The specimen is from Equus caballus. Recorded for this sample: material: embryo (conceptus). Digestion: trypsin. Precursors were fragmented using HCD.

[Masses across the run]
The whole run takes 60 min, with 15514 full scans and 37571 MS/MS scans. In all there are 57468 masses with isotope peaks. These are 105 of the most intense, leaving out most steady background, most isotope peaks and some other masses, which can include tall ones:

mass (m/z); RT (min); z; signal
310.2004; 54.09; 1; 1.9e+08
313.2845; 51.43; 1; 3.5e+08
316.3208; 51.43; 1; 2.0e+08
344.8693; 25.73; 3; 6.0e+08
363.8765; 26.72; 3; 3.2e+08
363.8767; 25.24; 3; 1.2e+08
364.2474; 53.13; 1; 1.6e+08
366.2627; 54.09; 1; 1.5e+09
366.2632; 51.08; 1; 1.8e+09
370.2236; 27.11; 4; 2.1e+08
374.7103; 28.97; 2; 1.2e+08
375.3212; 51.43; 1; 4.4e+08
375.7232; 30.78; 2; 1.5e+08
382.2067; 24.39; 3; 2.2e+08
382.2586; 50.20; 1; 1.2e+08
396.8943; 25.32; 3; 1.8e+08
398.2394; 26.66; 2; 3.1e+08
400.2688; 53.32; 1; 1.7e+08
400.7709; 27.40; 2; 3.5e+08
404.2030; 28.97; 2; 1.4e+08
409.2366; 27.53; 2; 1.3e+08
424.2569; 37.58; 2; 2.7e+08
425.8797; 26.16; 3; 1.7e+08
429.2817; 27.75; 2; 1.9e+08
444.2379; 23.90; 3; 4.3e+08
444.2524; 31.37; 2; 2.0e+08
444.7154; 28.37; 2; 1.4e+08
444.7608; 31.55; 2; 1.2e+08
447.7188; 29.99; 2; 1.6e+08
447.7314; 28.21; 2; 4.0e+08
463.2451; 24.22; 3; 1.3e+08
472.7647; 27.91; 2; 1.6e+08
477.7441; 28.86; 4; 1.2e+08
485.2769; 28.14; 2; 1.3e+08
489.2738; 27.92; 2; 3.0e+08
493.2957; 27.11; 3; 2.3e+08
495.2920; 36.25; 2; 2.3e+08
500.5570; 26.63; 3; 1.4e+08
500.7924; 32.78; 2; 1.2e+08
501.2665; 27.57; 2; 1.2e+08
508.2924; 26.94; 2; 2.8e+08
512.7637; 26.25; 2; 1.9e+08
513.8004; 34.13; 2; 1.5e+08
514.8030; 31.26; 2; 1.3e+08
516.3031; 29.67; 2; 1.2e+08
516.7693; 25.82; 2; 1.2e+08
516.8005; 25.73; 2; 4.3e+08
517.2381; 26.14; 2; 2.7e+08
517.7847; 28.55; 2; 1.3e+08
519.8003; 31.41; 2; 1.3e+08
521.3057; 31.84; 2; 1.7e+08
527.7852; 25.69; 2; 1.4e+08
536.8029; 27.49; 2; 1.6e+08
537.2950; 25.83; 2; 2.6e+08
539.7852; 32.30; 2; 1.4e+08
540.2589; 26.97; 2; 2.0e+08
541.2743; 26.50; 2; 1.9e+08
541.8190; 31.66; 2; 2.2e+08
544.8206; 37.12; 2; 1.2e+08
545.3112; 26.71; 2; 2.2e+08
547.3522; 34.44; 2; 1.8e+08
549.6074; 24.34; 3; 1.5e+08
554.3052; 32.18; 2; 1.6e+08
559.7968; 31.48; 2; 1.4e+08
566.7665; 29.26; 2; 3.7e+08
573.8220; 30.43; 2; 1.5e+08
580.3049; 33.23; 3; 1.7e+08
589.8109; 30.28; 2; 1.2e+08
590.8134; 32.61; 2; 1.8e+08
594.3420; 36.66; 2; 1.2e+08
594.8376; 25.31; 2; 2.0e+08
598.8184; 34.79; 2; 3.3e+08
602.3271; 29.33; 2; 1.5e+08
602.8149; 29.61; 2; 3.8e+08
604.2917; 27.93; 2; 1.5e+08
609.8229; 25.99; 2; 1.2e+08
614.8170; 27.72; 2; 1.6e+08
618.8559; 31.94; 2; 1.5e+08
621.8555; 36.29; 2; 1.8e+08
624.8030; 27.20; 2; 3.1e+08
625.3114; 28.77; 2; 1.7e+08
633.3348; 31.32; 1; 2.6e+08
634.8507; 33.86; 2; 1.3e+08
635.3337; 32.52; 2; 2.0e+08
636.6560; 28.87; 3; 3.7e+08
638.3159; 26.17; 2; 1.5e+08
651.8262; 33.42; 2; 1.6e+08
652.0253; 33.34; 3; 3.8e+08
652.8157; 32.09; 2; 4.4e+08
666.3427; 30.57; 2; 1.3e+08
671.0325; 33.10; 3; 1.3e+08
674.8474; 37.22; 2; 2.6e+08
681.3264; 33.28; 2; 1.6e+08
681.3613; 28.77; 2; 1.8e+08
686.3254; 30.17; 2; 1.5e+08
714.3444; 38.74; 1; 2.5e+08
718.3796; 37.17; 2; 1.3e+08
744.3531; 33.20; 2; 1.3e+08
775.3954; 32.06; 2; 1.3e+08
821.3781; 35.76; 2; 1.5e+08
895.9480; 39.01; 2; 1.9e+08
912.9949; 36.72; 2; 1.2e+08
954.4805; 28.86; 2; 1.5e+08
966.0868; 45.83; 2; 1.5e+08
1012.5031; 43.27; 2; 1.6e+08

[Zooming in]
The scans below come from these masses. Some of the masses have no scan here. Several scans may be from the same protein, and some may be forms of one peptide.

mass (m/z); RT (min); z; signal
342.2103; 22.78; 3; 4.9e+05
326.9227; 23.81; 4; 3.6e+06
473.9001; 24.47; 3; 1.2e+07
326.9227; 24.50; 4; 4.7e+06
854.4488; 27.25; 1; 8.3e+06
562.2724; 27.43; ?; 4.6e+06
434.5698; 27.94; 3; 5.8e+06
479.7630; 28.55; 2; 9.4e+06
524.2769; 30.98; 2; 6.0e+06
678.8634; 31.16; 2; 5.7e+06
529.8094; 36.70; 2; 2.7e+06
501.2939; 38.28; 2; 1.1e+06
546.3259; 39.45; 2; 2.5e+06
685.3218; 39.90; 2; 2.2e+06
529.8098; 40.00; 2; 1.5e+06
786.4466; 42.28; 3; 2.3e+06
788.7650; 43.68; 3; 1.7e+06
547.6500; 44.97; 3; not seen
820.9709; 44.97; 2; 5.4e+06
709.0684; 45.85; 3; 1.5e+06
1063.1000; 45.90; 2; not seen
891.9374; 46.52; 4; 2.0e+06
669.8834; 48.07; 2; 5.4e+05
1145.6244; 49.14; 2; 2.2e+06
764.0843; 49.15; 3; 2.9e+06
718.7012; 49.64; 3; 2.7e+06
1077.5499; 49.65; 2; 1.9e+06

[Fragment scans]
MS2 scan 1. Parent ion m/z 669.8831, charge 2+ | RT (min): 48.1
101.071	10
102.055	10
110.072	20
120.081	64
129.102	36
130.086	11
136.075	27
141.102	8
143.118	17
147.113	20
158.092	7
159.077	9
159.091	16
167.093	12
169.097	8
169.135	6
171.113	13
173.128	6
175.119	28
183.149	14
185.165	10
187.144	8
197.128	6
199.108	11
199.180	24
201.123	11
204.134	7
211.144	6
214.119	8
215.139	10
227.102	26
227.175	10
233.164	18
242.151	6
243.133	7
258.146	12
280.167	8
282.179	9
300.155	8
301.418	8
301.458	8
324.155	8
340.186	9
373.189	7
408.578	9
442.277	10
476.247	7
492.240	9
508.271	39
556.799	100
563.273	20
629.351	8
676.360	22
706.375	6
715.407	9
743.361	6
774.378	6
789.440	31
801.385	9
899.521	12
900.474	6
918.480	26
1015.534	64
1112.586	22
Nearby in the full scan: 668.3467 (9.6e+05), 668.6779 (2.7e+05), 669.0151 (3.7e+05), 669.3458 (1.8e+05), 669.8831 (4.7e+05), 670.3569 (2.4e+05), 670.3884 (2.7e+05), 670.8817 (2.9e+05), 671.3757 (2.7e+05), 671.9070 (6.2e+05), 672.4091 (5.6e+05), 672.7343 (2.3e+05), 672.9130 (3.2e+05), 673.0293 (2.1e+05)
Candidates, best first:
  LLPPELLAMWR, secure, 99%
Identified fragments: 102.06 = imm E | 158.09 = y1-NH3 | 159.09 = imm W | 175.12 = y1 | 183.15 = internal LP-CO | 199.11 = internal PE-CO | 199.18 = a2 | 211.14 = internal LP | 215.14 = internal EL-CO | 227.10 = internal PE | 227.18 = b2 | 243.13 = internal EL | 324.16 = internal PPE | 340.19 = internal PEL | 492.24 = y3 | 508.27 = y8 2+ | 556.80 = y9 2+ | 563.27 = y4 | 676.36 = y5 | 789.44 = y6 | 900.47 = y7-H2O | 918.48 = y7 | 1015.53 = y8 | 1112.59 = y9

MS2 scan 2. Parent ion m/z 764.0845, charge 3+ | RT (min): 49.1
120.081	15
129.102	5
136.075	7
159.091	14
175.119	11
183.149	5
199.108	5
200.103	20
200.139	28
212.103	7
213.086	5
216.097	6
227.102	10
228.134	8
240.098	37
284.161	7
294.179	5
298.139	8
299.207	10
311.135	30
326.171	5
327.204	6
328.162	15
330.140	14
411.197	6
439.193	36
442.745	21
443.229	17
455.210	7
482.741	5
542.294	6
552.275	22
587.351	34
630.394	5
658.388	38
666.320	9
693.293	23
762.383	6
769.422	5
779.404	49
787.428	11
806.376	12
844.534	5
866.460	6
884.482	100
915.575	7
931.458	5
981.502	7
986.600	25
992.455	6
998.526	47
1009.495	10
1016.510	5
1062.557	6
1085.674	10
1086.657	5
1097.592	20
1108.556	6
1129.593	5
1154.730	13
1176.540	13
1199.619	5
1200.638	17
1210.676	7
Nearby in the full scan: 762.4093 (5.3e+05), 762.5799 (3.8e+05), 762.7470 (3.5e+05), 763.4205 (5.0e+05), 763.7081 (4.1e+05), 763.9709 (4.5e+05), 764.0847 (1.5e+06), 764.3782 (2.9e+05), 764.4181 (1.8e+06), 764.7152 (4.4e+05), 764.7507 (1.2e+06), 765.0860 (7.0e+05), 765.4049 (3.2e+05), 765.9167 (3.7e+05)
Candidates, best first:
  [-17.0265]-QQAQLNLSTLLVNPEAPTLTR, secure, 99%
Identified fragments: 175.12 = y1 | 199.11 = internal PT | 200.10 = internal QA | 200.14 = internal LN-CO | 212.10 = a2 | 227.10 = internal PE | 228.13 = internal LN | 240.10 = b2 | 294.18 = y5 2+ | 298.14 = internal PEA | 311.14 = b3 | 327.20 = internal LVN | 328.16 = internal QAQ | 411.20 = a4 | 439.19 = b4 | 442.75 = y8 2+ | 552.28 = b5 | 587.35 = y5 | 658.39 = y6 | 666.32 = b6 | 762.38 = b7-NH3 | 769.42 = y7-H2O | 779.40 = b7 | 787.43 = y7 | 884.48 = y8 | 981.50 = y9-NH3 | 998.53 = y9 | 1062.56 = b10-H2O | 1097.59 = y10 | 1210.68 = y11

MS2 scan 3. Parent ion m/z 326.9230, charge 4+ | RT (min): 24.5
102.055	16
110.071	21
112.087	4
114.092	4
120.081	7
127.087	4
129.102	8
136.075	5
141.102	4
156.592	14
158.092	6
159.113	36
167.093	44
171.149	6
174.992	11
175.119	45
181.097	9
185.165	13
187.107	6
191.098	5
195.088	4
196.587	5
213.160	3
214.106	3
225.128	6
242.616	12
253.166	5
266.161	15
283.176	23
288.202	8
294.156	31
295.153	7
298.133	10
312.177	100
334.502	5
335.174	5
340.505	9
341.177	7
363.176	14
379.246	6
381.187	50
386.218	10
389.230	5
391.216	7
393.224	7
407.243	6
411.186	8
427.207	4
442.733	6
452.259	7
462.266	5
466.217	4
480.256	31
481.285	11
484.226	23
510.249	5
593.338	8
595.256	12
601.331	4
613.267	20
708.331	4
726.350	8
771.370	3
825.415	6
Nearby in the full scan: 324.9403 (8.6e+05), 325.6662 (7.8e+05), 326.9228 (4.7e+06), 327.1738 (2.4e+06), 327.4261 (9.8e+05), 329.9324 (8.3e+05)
Candidates, best first:
  VSVH[+57.0215]VIEGDHR, favoured, 75%
  [+57.0215]-VSVHVIEGDHR, outside chance, 15%
The fragments leave the site open.
Identified fragments (best match): 102.06 = imm E | 110.07 = imm H | 112.09 = imm R-NH3 | 156.59 = y2 2+ | 158.09 = y1-NH3 | 159.11 = a2 | 175.12 = y1 | 185.17 = internal VI-CO | 187.11 = b2 | 213.16 = internal VI | 214.11 = y3 2+ | 242.62 = y4 2+ | 266.16 = internal VH[+57.0215]-CO | 294.16 = internal VH[+57.0215] | 295.15 = y2-NH3 | 298.13 = y5-H2O 2+ | 312.18 = y2 | 340.51 = y8 3+ | 363.18 = internal SVH[+57.0215]-H2O | 381.19 = internal SVH[+57.0215] | 393.22 = internal VH[+57.0215]V | 407.24 = internal H[+57.0215]VI | 427.21 = y3 | 452.26 = a4 | 466.22 = y4-H2O | 480.26 = b4 | 484.23 = y4 | 510.25 = y8 2+ | 595.26 = y5-H2O | 613.27 = y5 | 726.35 = y6 | 825.42 = y7

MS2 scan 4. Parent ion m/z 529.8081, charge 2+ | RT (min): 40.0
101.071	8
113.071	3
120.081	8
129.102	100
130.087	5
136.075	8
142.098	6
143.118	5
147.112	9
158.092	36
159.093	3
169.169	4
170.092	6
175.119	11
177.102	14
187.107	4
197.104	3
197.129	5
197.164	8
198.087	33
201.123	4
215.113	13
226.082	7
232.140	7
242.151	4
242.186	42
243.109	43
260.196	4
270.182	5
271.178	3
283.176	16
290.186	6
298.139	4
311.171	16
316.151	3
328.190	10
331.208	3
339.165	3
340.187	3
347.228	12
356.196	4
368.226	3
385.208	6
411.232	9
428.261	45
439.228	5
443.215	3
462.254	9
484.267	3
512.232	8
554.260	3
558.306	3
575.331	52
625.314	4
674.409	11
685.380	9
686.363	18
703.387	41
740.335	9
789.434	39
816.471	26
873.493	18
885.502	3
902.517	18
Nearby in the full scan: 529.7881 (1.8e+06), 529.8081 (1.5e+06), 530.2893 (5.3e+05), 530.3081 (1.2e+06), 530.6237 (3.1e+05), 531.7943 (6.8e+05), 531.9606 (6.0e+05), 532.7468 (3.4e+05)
Candidates, best first:
  [+57.0215]-VLDVLDSIK, probable, 85%
Identified fragments: 129.10 = a1 | 130.09 = y1-NH3 | 147.11 = y1 | 242.19 = a2 | 260.20 = y2 | 270.18 = b2 | 298.14 = internal LDS-H2O | 316.15 = internal LDS | 347.23 = y3 | 385.21 = b3 | 443.22 = internal DVLD | 462.25 = y4 | 674.41 = y6 | 789.43 = y7 | 902.52 = y8

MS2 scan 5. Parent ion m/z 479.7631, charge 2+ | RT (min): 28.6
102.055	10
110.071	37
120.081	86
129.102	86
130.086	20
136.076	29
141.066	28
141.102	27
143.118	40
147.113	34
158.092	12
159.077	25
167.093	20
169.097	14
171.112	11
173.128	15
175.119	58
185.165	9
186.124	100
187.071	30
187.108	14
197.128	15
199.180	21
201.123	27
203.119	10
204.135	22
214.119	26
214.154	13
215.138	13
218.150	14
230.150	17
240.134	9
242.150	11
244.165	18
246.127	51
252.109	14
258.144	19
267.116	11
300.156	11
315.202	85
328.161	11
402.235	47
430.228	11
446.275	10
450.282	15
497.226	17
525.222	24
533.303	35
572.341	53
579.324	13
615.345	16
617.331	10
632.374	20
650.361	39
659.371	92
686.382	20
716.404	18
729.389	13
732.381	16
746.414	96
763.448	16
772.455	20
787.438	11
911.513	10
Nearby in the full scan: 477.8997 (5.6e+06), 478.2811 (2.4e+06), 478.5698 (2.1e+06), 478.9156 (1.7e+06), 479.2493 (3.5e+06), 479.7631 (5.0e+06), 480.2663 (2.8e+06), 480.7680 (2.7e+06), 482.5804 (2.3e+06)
Candidates, best first:
  ADLSGISPAK, secure, 99%
Identified fragments: 129.10 = y1-H2O | 130.09 = y1-NH3 | 147.11 = y1 | 159.08 = a2 | 187.07 = b2 | 201.12 = y2-NH3 | 218.15 = y2 | 240.13 = internal LSG-H2O | 258.14 = internal LSG | 300.16 = b3 | 315.20 = y3 | 402.24 = y4 | 572.34 = y6 | 659.37 = y7 | 772.46 = y8

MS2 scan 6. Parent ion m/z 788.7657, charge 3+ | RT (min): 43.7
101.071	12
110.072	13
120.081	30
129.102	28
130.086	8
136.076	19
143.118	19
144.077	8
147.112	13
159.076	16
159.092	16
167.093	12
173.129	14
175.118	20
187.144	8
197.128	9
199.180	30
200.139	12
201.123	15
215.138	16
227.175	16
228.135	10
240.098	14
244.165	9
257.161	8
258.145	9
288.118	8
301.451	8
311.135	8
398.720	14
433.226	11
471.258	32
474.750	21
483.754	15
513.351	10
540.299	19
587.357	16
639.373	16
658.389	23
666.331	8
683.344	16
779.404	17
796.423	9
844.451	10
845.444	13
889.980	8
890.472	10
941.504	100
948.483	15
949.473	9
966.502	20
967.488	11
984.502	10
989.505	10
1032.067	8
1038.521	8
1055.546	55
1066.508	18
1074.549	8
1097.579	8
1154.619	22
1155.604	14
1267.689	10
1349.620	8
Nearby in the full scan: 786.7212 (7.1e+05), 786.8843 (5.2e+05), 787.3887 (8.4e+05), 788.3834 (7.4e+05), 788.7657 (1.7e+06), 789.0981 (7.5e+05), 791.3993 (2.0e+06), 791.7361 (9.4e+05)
Relative to scan 2, the neutral mass is about 74.04 Da heavier. Shared peaks include that scan's y1, y5 and y6.
Candidates, best first:
  QQAQLNLSTLLVNPE[+57.0215]APTLTR, probable, 90%
Identified fragments: 101.07 = a1 | 173.13 = internal LS-CO | 175.12 = y1 | 187.14 = internal TL-CO | 197.13 = internal TL-H2O | 199.18 = internal LL-CO | 200.14 = internal LN-CO | 201.12 = internal LS | 215.14 = internal TL | 227.18 = internal LL | 228.14 = internal LN | 240.10 = b2-NH3 | 311.14 = b3-NH3 | 471.26 = y8 2+ | 587.36 = y5 | 658.39 = y6 | 666.33 = b6-NH3 | 683.34 = b6 | 779.40 = b7-NH3 | 796.42 = b7 | 844.45 = y7 | 889.98 = y16-NH3 2+ | 941.50 = y8 | 966.50 = b9-H2O | 967.49 = b9-NH3 | 984.50 = b9 | 1038.52 = y9-NH3 | 1055.55 = y9 | 1097.58 = b10 | 1154.62 = y10 | 1267.69 = y11

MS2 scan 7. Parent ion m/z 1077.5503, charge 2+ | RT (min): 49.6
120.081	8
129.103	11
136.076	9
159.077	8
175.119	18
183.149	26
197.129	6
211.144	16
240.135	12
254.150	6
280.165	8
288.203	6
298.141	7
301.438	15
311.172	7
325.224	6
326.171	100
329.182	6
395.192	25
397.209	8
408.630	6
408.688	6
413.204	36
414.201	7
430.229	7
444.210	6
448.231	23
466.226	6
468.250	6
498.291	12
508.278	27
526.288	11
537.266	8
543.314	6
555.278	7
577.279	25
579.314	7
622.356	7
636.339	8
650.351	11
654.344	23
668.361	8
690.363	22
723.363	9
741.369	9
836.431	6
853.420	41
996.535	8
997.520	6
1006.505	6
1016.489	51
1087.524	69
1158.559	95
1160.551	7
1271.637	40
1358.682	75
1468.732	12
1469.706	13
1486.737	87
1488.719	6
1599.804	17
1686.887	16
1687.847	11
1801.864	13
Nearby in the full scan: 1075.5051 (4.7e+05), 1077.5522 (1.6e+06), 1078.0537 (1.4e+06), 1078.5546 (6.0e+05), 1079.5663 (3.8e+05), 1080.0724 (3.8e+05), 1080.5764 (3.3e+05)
Candidates, best first:
  AAPLDSIQSLAAYYIEC[+57.0215]IR, secure, 99%
Identified fragments: 136.08 = imm Y | 175.12 = y1 | 183.15 = internal PL-CO | 211.14 = internal PL | 240.14 = b3 | 288.20 = y2 | 311.17 = internal SIQ-H2O | 326.17 = internal PLD | 329.18 = internal SIQ | 397.21 = internal APLD | 413.20 = internal PLDS | 444.21 = internal DSIQ | 448.23 = y3 | 468.25 = b5 | 526.29 = internal PLDSI | 537.27 = b6-H2O | 555.28 = b6 | 577.28 = y4 | 636.34 = y10 2+ | 650.35 = b7-H2O | 654.34 = internal PLDSIQ | 668.36 = b7 | 690.36 = y5 | 853.42 = y6 | 996.54 = b10 | 997.52 = y17-H2O 2+ | 1006.51 = y17 2+ | 1016.49 = y7 | 1087.52 = y8 | 1158.56 = y9 | 1271.64 = y10 | 1358.68 = y11 | 1468.73 = y12-H2O | 1469.71 = y12-NH3 | 1486.74 = y12 | 1599.80 = y13 | 1801.86 = y15

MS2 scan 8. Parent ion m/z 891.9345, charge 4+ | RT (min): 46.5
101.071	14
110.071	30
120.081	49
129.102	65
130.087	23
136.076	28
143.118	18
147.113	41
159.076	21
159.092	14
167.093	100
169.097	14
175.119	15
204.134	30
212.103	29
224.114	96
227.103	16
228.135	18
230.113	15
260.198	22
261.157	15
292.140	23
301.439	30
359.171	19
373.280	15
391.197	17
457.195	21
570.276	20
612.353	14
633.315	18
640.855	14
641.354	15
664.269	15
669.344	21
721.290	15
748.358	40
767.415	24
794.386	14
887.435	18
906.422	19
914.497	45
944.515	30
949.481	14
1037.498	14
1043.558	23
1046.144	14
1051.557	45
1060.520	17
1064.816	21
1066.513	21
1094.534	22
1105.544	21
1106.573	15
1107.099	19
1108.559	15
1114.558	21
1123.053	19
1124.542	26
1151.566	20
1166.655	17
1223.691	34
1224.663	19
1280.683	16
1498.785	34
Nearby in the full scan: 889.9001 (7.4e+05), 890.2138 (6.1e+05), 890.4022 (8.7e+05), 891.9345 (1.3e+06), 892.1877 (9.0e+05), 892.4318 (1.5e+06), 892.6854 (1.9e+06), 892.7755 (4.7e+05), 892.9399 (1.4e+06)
Candidates, best first: no reliable match

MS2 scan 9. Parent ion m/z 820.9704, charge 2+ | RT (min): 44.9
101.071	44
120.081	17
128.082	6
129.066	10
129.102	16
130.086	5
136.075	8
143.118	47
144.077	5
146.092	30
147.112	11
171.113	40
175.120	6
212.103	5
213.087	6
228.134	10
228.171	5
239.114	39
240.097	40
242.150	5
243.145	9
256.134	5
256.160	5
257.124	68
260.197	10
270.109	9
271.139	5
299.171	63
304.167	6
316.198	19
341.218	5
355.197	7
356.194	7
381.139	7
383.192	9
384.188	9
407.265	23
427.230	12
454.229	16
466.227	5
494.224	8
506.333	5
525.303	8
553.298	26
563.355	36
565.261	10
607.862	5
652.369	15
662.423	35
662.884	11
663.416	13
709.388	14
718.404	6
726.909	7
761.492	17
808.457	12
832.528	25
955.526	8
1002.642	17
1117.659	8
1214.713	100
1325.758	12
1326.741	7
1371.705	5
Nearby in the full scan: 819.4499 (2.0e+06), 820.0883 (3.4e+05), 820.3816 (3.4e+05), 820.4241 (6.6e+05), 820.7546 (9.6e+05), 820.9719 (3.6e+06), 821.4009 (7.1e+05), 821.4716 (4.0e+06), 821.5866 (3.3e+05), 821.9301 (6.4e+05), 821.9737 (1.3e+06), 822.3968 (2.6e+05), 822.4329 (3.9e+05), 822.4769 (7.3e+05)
Candidates, best first:
  AVQQPDGLAVVGVFLK, secure, 99%
Identified fragments: 101.07 = imm Q | 120.08 = imm F | 129.10 = y1-H2O | 130.09 = y1-NH3 | 143.12 = a2 | 147.11 = y1 | 171.11 = b2 | 213.09 = internal PD | 228.13 = internal VQ | 242.15 = internal GLA | 257.12 = internal QQ | 260.20 = y2 | 270.11 = internal PDG | 299.17 = b3 | 304.17 = internal GVF | 341.22 = internal GLAV | 356.19 = internal VQQ | 383.19 = internal PDGL | 407.27 = y3 | 427.23 = b4 | 454.23 = internal PDGLA | 506.33 = y4 | 553.30 = internal PDGLAV | 563.36 = y5 | 607.86 = y12 2+ | 662.42 = y6 | 662.88 = y13-H2O 2+ | 726.91 = y14-H2O 2+ | 761.49 = y7 | 832.53 = y8 | 1002.64 = y10 | 1117.66 = y11 | 1214.71 = y12

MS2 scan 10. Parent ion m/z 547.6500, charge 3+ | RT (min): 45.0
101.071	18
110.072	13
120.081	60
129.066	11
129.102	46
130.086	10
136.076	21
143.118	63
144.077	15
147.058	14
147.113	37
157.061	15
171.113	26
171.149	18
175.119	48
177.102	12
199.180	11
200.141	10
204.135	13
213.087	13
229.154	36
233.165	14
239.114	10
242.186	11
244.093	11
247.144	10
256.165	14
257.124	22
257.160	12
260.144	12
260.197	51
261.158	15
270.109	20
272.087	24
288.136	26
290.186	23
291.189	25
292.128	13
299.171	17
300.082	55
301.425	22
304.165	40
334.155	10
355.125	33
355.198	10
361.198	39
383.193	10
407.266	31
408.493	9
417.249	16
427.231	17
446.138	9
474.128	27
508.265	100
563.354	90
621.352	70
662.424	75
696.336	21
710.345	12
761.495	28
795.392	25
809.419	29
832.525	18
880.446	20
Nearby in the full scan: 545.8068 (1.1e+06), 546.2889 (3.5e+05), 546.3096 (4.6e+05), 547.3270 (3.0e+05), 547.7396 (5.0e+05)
The same neutral mass as scan 9, in a different charge state and at about the same time. Recurring here: that scan's b4, y1, y2, y3, y5, y6, y7 and y8.
Candidates, best first:
  AVQQPDGLAVVGVFLK, secure, 99%
Identified fragments: 101.07 = imm Q | 120.08 = imm F | 129.10 = y1-H2O | 130.09 = y1-NH3 | 143.12 = a2 | 147.11 = y1 | 171.11 = b2 | 204.14 = y3 2+ | 242.19 = y2-H2O | 256.17 = internal VVG | 260.20 = y2 | 270.11 = internal PDG | 299.17 = b3 | 304.17 = internal GVF | 383.19 = internal PDGL | 407.27 = y3 | 417.25 = internal GVFL | 427.23 = b4 | 563.35 = y5 | 662.42 = y6 | 696.34 = b7 | 761.50 = y7 | 809.42 = b8 | 832.53 = y8 | 880.45 = b9

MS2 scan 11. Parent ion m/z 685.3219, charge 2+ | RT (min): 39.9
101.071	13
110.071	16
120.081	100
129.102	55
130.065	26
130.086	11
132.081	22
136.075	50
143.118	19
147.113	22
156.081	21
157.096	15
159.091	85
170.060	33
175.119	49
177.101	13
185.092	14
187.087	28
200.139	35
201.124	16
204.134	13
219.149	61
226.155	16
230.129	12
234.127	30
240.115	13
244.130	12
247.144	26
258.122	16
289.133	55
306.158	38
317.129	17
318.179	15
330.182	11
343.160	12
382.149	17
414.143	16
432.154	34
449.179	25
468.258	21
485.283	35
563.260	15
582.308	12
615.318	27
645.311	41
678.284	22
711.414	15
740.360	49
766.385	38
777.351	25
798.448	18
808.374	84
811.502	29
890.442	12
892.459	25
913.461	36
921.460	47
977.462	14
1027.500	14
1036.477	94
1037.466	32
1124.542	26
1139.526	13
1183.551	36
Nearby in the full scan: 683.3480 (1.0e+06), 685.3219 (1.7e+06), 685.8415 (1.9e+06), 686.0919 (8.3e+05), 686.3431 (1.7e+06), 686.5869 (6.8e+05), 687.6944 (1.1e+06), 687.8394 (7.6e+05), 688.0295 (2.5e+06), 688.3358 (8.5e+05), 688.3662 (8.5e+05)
Candidates, best first:
  WFDIYC[+57.0215]PNVR, secure, 99%
Identified fragments: 120.08 = imm F | 136.08 = imm Y | 159.09 = imm W | 175.12 = y1 | 306.16 = a2 | 449.18 = b3 | 468.26 = y4-NH3 | 485.28 = y4 | 645.31 = y5 | 808.37 = y6 | 921.46 = y7 | 1036.48 = y8 | 1183.55 = y9

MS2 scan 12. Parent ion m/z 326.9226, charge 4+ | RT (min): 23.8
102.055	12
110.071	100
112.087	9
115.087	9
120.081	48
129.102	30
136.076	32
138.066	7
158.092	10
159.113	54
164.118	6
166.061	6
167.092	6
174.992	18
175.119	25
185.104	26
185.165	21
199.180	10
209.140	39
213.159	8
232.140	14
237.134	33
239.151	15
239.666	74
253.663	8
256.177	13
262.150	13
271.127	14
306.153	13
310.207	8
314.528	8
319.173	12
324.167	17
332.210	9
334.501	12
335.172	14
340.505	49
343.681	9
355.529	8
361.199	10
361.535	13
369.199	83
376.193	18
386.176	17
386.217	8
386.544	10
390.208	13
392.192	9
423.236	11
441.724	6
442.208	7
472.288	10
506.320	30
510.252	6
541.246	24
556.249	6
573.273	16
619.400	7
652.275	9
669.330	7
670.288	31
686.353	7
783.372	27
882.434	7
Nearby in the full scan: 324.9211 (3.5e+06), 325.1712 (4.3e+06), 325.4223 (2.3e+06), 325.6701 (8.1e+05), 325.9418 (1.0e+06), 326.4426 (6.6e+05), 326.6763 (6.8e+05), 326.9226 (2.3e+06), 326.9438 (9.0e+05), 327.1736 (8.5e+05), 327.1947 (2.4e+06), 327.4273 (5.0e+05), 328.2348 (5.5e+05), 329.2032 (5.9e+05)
Candidates, best first:
  VSVHVIEGDH[+57.0215]R, favoured, 75%
Identified fragments: 102.06 = imm E | 110.07 = imm H | 112.09 = imm R-NH3 | 158.09 = y1-NH3 | 159.11 = a2 | 175.12 = y1 | 185.10 = y2 2+ | 185.17 = internal VI-CO | 209.14 = internal VH-CO | 213.16 = internal VI | 237.13 = internal VH | 271.13 = y4 2+ | 306.15 = internal SVH-H2O | 324.17 = internal SVH | 340.51 = y8 3+ | 369.20 = y2 | 392.19 = y6 2+ | 423.24 = b4 | 441.72 = y7 2+ | 510.25 = y8 2+ | 541.25 = y4 | 652.28 = y5-H2O | 670.29 = y5 | 783.37 = y6 | 882.43 = y7

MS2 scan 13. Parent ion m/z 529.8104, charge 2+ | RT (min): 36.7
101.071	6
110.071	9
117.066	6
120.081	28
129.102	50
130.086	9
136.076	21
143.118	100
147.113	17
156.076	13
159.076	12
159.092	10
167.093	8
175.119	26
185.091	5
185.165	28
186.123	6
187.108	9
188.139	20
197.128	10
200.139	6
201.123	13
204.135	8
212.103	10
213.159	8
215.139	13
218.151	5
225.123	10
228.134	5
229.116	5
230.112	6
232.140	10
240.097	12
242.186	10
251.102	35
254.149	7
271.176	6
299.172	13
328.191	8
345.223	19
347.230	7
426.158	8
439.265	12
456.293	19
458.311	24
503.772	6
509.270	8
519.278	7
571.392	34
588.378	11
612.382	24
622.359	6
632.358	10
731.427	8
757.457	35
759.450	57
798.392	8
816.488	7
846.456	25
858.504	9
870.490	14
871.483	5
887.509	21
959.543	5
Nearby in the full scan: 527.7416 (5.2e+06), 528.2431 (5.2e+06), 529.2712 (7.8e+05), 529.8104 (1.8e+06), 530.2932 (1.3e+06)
Candidates, best first:
  VLDVLD[+57.0215]SIK, uncertain, 40%
Identified fragments: 129.10 = y1-H2O | 130.09 = y1-NH3 | 147.11 = y1 | 185.17 = a2 | 213.16 = b2 | 242.19 = y2-H2O | 328.19 = b3 | 347.23 = y3 | 519.28 = y4 | 632.36 = y5 | 731.43 = y6 | 846.46 = y7 | 959.54 = y8

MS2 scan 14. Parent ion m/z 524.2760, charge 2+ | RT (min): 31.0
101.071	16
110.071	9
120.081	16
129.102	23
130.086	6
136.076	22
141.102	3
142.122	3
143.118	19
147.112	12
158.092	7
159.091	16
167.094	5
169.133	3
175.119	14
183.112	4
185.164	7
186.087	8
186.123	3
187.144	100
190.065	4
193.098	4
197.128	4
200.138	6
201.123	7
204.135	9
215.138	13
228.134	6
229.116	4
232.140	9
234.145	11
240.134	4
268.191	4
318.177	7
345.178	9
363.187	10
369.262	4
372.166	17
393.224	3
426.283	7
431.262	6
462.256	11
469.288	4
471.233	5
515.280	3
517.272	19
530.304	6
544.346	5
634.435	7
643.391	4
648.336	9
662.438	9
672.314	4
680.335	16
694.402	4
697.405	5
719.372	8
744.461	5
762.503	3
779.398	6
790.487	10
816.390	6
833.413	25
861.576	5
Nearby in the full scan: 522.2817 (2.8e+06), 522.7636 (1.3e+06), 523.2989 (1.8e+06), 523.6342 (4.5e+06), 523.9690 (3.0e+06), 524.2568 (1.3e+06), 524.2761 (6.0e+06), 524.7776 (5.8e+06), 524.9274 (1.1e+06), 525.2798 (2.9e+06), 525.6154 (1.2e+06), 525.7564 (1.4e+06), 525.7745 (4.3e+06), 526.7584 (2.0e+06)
Candidates, best first:
  TINAWVESK, secure, 99%
Identified fragments: 129.10 = y1-H2O | 130.09 = y1-NH3 | 147.11 = y1 | 159.09 = imm W | 187.14 = a2 | 197.13 = b2-H2O | 215.14 = b2 | 234.15 = y2 | 345.18 = y3-H2O | 363.19 = y3 | 372.17 = internal NAW | 462.26 = y4 | 471.23 = internal NAWV | 648.34 = y5 | 719.37 = y6 | 816.39 = y7-NH3 | 833.41 = y7

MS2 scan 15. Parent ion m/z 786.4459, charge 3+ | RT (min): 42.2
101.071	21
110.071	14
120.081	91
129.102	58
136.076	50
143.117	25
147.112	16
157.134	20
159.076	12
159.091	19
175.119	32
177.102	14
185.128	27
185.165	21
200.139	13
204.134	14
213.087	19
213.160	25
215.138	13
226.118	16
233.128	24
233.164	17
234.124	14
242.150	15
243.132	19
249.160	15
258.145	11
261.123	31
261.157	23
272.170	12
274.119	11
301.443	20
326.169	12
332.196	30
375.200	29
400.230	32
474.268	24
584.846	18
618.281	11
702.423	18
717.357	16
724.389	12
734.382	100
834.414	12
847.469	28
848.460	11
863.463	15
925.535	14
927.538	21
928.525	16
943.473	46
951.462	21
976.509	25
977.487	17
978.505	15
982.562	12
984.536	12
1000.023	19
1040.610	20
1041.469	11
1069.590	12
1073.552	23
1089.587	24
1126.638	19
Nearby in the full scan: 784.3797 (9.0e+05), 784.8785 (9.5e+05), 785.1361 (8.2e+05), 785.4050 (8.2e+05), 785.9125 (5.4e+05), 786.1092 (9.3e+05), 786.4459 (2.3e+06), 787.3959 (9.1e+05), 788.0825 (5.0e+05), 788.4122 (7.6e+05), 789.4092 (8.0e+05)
Candidates, best first:
  LAFIKEPQIQVLELPYVNNK as its M+1 isotope, secure, 98%
Identified fragments: 101.07 = imm Q | 120.08 = imm F | 129.10 = y1-H2O | 136.08 = imm Y | 147.11 = y1 | 157.13 = a2 | 185.13 = b2 | 185.17 = internal VL-CO | 213.16 = internal VL | 215.14 = internal LE-CO | 226.12 = internal PQ | 233.13 = internal PY-CO | 242.15 = internal QI | 243.13 = internal LE | 258.15 = internal KE | 261.12 = internal PY | 261.16 = y2 | 332.20 = b3 | 375.20 = y3 | 474.27 = y4 | 584.85 = b10 2+ | 702.42 = b6 | 717.36 = y6-NH3 | 734.38 = y6 | 847.47 = y7 | 927.54 = b8 | 976.51 = y8 | 982.56 = b17-H2O 2+ | 1040.61 = b9 | 1089.59 = y9

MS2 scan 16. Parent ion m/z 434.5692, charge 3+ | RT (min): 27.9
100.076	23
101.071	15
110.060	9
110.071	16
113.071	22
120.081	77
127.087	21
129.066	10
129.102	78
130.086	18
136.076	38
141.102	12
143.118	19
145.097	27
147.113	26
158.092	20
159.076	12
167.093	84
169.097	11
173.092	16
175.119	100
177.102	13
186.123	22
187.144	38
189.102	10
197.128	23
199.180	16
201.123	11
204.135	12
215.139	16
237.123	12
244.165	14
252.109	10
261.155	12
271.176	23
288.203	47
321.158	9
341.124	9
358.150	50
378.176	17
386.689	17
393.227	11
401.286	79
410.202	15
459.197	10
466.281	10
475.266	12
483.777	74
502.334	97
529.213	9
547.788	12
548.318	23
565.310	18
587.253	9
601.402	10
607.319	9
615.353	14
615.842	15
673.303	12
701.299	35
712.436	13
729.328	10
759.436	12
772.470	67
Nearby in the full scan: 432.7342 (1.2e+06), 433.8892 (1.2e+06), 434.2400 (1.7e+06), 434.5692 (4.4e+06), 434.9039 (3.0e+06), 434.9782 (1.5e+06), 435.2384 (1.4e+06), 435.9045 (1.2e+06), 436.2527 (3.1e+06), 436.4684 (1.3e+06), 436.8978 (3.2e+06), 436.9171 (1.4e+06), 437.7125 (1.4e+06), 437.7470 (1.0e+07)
Candidates, best first:
  ATYH[+57.0215]GNVTLLR, probable, 90%
Identified fragments: 110.07 = imm H | 136.08 = imm Y | 145.10 = a2 | 158.09 = y1-NH3 | 173.09 = b2 | 175.12 = y1 | 187.14 = internal TL-CO | 197.13 = internal TL-H2O | 201.12 = internal VT | 215.14 = internal TL | 252.11 = internal H[+57.0215]G | 271.18 = y2-NH3 | 288.20 = y2 | 358.15 = internal YH[+57.0215] | 401.29 = y3 | 459.20 = internal TYH[+57.0215] | 475.27 = y8-NH3 2+ | 483.78 = y8 2+ | 502.33 = y4 | 529.21 = internal YH[+57.0215]GN | 565.31 = y9 2+ | 587.25 = b5 | 601.40 = y5 | 607.32 = y10-NH3 2+ | 673.30 = a6 | 701.30 = b6 | 772.47 = y7

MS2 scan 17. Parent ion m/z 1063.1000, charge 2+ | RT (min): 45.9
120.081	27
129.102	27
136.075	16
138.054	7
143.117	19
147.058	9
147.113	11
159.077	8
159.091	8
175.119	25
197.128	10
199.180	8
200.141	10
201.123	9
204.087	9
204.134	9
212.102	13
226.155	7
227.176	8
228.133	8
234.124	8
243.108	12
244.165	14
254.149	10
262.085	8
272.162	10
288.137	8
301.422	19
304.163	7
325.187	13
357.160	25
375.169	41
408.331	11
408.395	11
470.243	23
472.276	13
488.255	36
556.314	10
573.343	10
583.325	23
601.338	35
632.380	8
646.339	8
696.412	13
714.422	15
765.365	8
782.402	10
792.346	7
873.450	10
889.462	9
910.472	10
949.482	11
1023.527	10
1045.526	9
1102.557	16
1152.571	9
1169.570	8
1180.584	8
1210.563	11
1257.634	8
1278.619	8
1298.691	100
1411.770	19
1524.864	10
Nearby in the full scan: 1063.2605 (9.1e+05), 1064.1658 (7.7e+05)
Candidates, best first: not identified

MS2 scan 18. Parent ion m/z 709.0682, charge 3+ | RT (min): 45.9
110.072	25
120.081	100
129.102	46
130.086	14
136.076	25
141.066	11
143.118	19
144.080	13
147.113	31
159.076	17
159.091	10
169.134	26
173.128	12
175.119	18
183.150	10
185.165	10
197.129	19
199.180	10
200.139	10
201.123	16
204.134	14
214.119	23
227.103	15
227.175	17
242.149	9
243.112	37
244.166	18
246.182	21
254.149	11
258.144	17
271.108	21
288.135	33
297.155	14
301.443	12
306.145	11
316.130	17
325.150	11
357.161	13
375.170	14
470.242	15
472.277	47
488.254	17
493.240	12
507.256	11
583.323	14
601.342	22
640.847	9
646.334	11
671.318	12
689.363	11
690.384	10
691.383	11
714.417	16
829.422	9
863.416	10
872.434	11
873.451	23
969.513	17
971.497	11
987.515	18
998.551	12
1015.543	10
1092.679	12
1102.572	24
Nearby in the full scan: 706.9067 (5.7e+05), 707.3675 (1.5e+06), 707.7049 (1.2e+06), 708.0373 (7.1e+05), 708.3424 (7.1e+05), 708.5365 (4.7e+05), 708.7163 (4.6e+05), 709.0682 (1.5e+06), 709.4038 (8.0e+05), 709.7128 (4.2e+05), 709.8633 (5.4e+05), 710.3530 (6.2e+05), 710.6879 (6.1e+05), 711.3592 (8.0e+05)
Candidates, best first:
  [+43.0058]-LSMIILLPVGTANLEQIEK, outside chance, 25%
Identified fragments: 129.10 = a1 | 130.09 = y1-NH3 | 147.11 = y1 | 254.15 = internal PVG | 258.14 = y2-H2O | 357.16 = b3-H2O | 375.17 = b3 | 470.24 = b4-H2O | 488.25 = b4 | 583.32 = b5-H2O | 601.34 = b5 | 640.85 = y12-H2O 2+ | 646.33 = y5 | 714.42 = b6 | 873.45 = y7 | 1102.57 = y10

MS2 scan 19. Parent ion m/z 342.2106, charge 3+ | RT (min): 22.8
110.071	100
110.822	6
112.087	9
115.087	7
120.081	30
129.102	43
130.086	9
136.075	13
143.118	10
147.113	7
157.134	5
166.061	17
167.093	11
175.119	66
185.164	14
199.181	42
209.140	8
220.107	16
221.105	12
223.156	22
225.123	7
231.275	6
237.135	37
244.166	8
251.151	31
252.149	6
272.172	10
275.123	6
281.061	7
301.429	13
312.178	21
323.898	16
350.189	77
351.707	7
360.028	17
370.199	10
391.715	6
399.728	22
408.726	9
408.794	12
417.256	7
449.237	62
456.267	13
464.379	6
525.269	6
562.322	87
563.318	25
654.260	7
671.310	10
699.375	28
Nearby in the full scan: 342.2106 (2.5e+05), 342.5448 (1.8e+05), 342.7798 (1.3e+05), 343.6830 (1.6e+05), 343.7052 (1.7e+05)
Candidates, best first:
  LLVHLHHR, secure, 99%
Identified fragments: 110.07 = imm H | 112.09 = imm R-NH3 | 175.12 = y1 | 199.18 = a2 | 209.14 = internal VH-CO | 223.16 = internal HL-CO | 225.12 = y3 2+ | 237.14 = internal VH | 251.15 = internal HL | 275.12 = internal HH | 312.18 = y2 | 350.19 = y5 2+ | 399.73 = y6 2+ | 449.24 = y3 | 456.27 = y7 2+ | 525.27 = internal HLHH | 562.32 = y4 | 699.38 = y5

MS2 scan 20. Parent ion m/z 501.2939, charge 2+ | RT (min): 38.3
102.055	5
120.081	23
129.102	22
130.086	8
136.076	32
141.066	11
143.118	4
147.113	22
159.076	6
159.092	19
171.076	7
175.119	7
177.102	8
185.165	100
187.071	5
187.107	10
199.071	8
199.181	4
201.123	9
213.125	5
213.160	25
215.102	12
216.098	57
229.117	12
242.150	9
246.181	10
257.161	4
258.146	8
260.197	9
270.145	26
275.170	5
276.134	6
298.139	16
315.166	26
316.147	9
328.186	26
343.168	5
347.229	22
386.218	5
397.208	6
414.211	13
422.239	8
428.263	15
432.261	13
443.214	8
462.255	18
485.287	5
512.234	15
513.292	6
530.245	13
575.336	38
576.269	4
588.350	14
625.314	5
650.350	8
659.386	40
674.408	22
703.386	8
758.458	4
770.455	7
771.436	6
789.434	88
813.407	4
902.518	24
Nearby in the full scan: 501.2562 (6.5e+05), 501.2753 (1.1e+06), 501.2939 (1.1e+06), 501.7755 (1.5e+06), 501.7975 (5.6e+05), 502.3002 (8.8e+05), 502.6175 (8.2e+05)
Relative to scan 4, this peptide measures about 57.03 Da lighter. Shared peaks include scan 4's y1, y2, y3, y4, y6, y7 and y8. Shifted by that mass: that scan's b2 to 213.16, b3 to 328.19.
Candidates, best first:
  VLDVLDSIK, probable, 90%
Identified fragments: 129.10 = y1-H2O | 130.09 = y1-NH3 | 147.11 = y1 | 185.17 = a2 | 187.11 = internal DV-CO | 201.12 = internal SI | 213.16 = b2 | 215.10 = internal DV | 229.12 = internal LD | 260.20 = y2 | 298.14 = internal LDS-H2O | 316.15 = internal LDS | 328.19 = b3 | 347.23 = y3 | 386.22 = y7-H2O 2+ | 443.21 = internal DVLD | 462.26 = y4 | 575.34 = y5 | 674.41 = y6 | 789.43 = y7 | 902.52 = y8

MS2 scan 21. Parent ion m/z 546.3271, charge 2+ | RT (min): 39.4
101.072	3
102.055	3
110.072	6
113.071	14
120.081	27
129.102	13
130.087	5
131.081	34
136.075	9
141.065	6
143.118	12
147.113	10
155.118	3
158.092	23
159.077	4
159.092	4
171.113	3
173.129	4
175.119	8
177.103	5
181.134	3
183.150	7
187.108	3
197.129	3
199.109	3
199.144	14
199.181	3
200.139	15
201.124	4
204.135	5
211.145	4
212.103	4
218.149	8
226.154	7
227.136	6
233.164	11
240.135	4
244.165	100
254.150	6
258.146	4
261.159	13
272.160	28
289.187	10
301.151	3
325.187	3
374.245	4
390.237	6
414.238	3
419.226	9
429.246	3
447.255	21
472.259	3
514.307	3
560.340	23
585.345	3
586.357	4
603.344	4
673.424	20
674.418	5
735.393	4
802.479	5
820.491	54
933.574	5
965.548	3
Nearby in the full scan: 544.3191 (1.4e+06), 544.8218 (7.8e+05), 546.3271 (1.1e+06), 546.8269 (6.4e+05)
Candidates, best first:
  [+57.0215]-TLFLLGTAAK, favoured, 80%
Identified fragments: 120.08 = imm F | 129.10 = y1-H2O | 130.09 = y1-NH3 | 131.08 = a1 | 143.12 = internal LG-CO | 147.11 = y1 | 159.08 = b1 | 171.11 = internal LG | 200.14 = y2-H2O | 201.12 = y2-NH3 | 218.15 = y2 | 233.16 = internal LF-CO | 244.17 = a2 | 254.15 = b2-H2O | 261.16 = internal LF | 272.16 = b2 | 289.19 = y3 | 301.15 = internal GTAA | 374.25 = internal LFL | 390.24 = y4 | 419.23 = b3 | 429.25 = y5-H2O | 447.26 = y5 | 514.31 = b4-H2O | 560.34 = y6 | 673.42 = y7 | 802.48 = y8-H2O | 820.49 = y8 | 933.57 = y9

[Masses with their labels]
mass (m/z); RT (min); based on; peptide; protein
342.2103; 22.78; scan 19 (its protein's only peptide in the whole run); LLVHLHHR; NELFB (rests on one peptide)
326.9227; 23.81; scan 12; VSVHVIEGDH[+57.0215]R (uncertain); FASN, if the peptide is right
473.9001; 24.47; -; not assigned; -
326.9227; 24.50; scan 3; VSVH[+57.0215]VIEGDHR (site uncertain); FASN
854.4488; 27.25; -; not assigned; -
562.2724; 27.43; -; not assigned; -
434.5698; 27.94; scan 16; ATYH[+57.0215]GNVTLLR; FASN
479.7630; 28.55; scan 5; ADLSGISPAK; SERPINB11
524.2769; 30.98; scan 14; TINAWVESK; SERPINB11
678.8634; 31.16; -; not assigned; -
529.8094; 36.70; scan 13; VLDVLD[+57.0215]SIK (only a guess); CA2, if the peptide is right
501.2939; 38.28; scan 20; VLDVLDSIK; CA2
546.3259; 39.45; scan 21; [+57.0215]-TLFLLGTAAK (uncertain); B3GNT7, if the peptide is right
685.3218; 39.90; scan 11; WFDIYC[+57.0215]PNVR; B3GNT7
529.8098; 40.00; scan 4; [+57.0215]-VLDVLDSIK; CA2
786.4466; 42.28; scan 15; LAFIKEPQIQVLELPYVNNK as its M+1 isotope; SERPINB11
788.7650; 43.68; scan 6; QQAQLNLSTLLVNPE[+57.0215]APTLTR; FASN
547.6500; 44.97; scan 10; AVQQPDGLAVVGVFLK; CA2
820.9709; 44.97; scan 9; AVQQPDGLAVVGVFLK; CA2
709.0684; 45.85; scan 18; [+43.0058]-LSMIILLPVGTANLEQIEK (only a guess); SERPINB11, if the peptide is right
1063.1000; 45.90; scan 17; not assigned; -
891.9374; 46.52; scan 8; not assigned; -
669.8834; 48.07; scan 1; LLPPELLAMWR; B3GNT7
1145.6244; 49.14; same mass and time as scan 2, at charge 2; [-17.0265]-QQAQLNLSTLLVNPEAPTLTR; FASN
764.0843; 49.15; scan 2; [-17.0265]-QQAQLNLSTLLVNPEAPTLTR; FASN
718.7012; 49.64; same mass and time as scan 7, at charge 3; AAPLDSIQSLAAYYIEC[+57.0215]IR; FASN
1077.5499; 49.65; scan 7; AAPLDSIQSLAAYYIEC[+57.0215]IR; FASN

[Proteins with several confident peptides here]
- Scans 1 and 11: 2 peptides of UDP-GlcNAc:betaGal beta-1,3-N-acetylglucosaminyltransferase 7 (B3GNT7, A0A9L0TIB7). These scans cover residues 337-346 and 488-498 of its 513 residues. Scan 21 may belong here too.
- Scans 2, 3, 6, 7 and 16: 4 peptides of Fatty acid synthase (FASN, F7DDN1). These scans cover residues 2296-2316, 2359-2377, 2520-2530 and 2555-2565 of its 2594 residues. Scan 12 may belong here too.
- Scans 4, 9, 10 and 20: 2 peptides of Carbonic anhydrase (CA2, F6YS25). These scans cover residues 222-237 and 248-256 of its 349 residues. Scan 13 may belong here too.
- Scans 5, 14 and 15: 3 peptides of Serpin B7 (SERPINB11, F6YAV2). These scans cover residues 189-197, 264-283 and 356-365 of its 433 residues. Scan 18 may belong here too.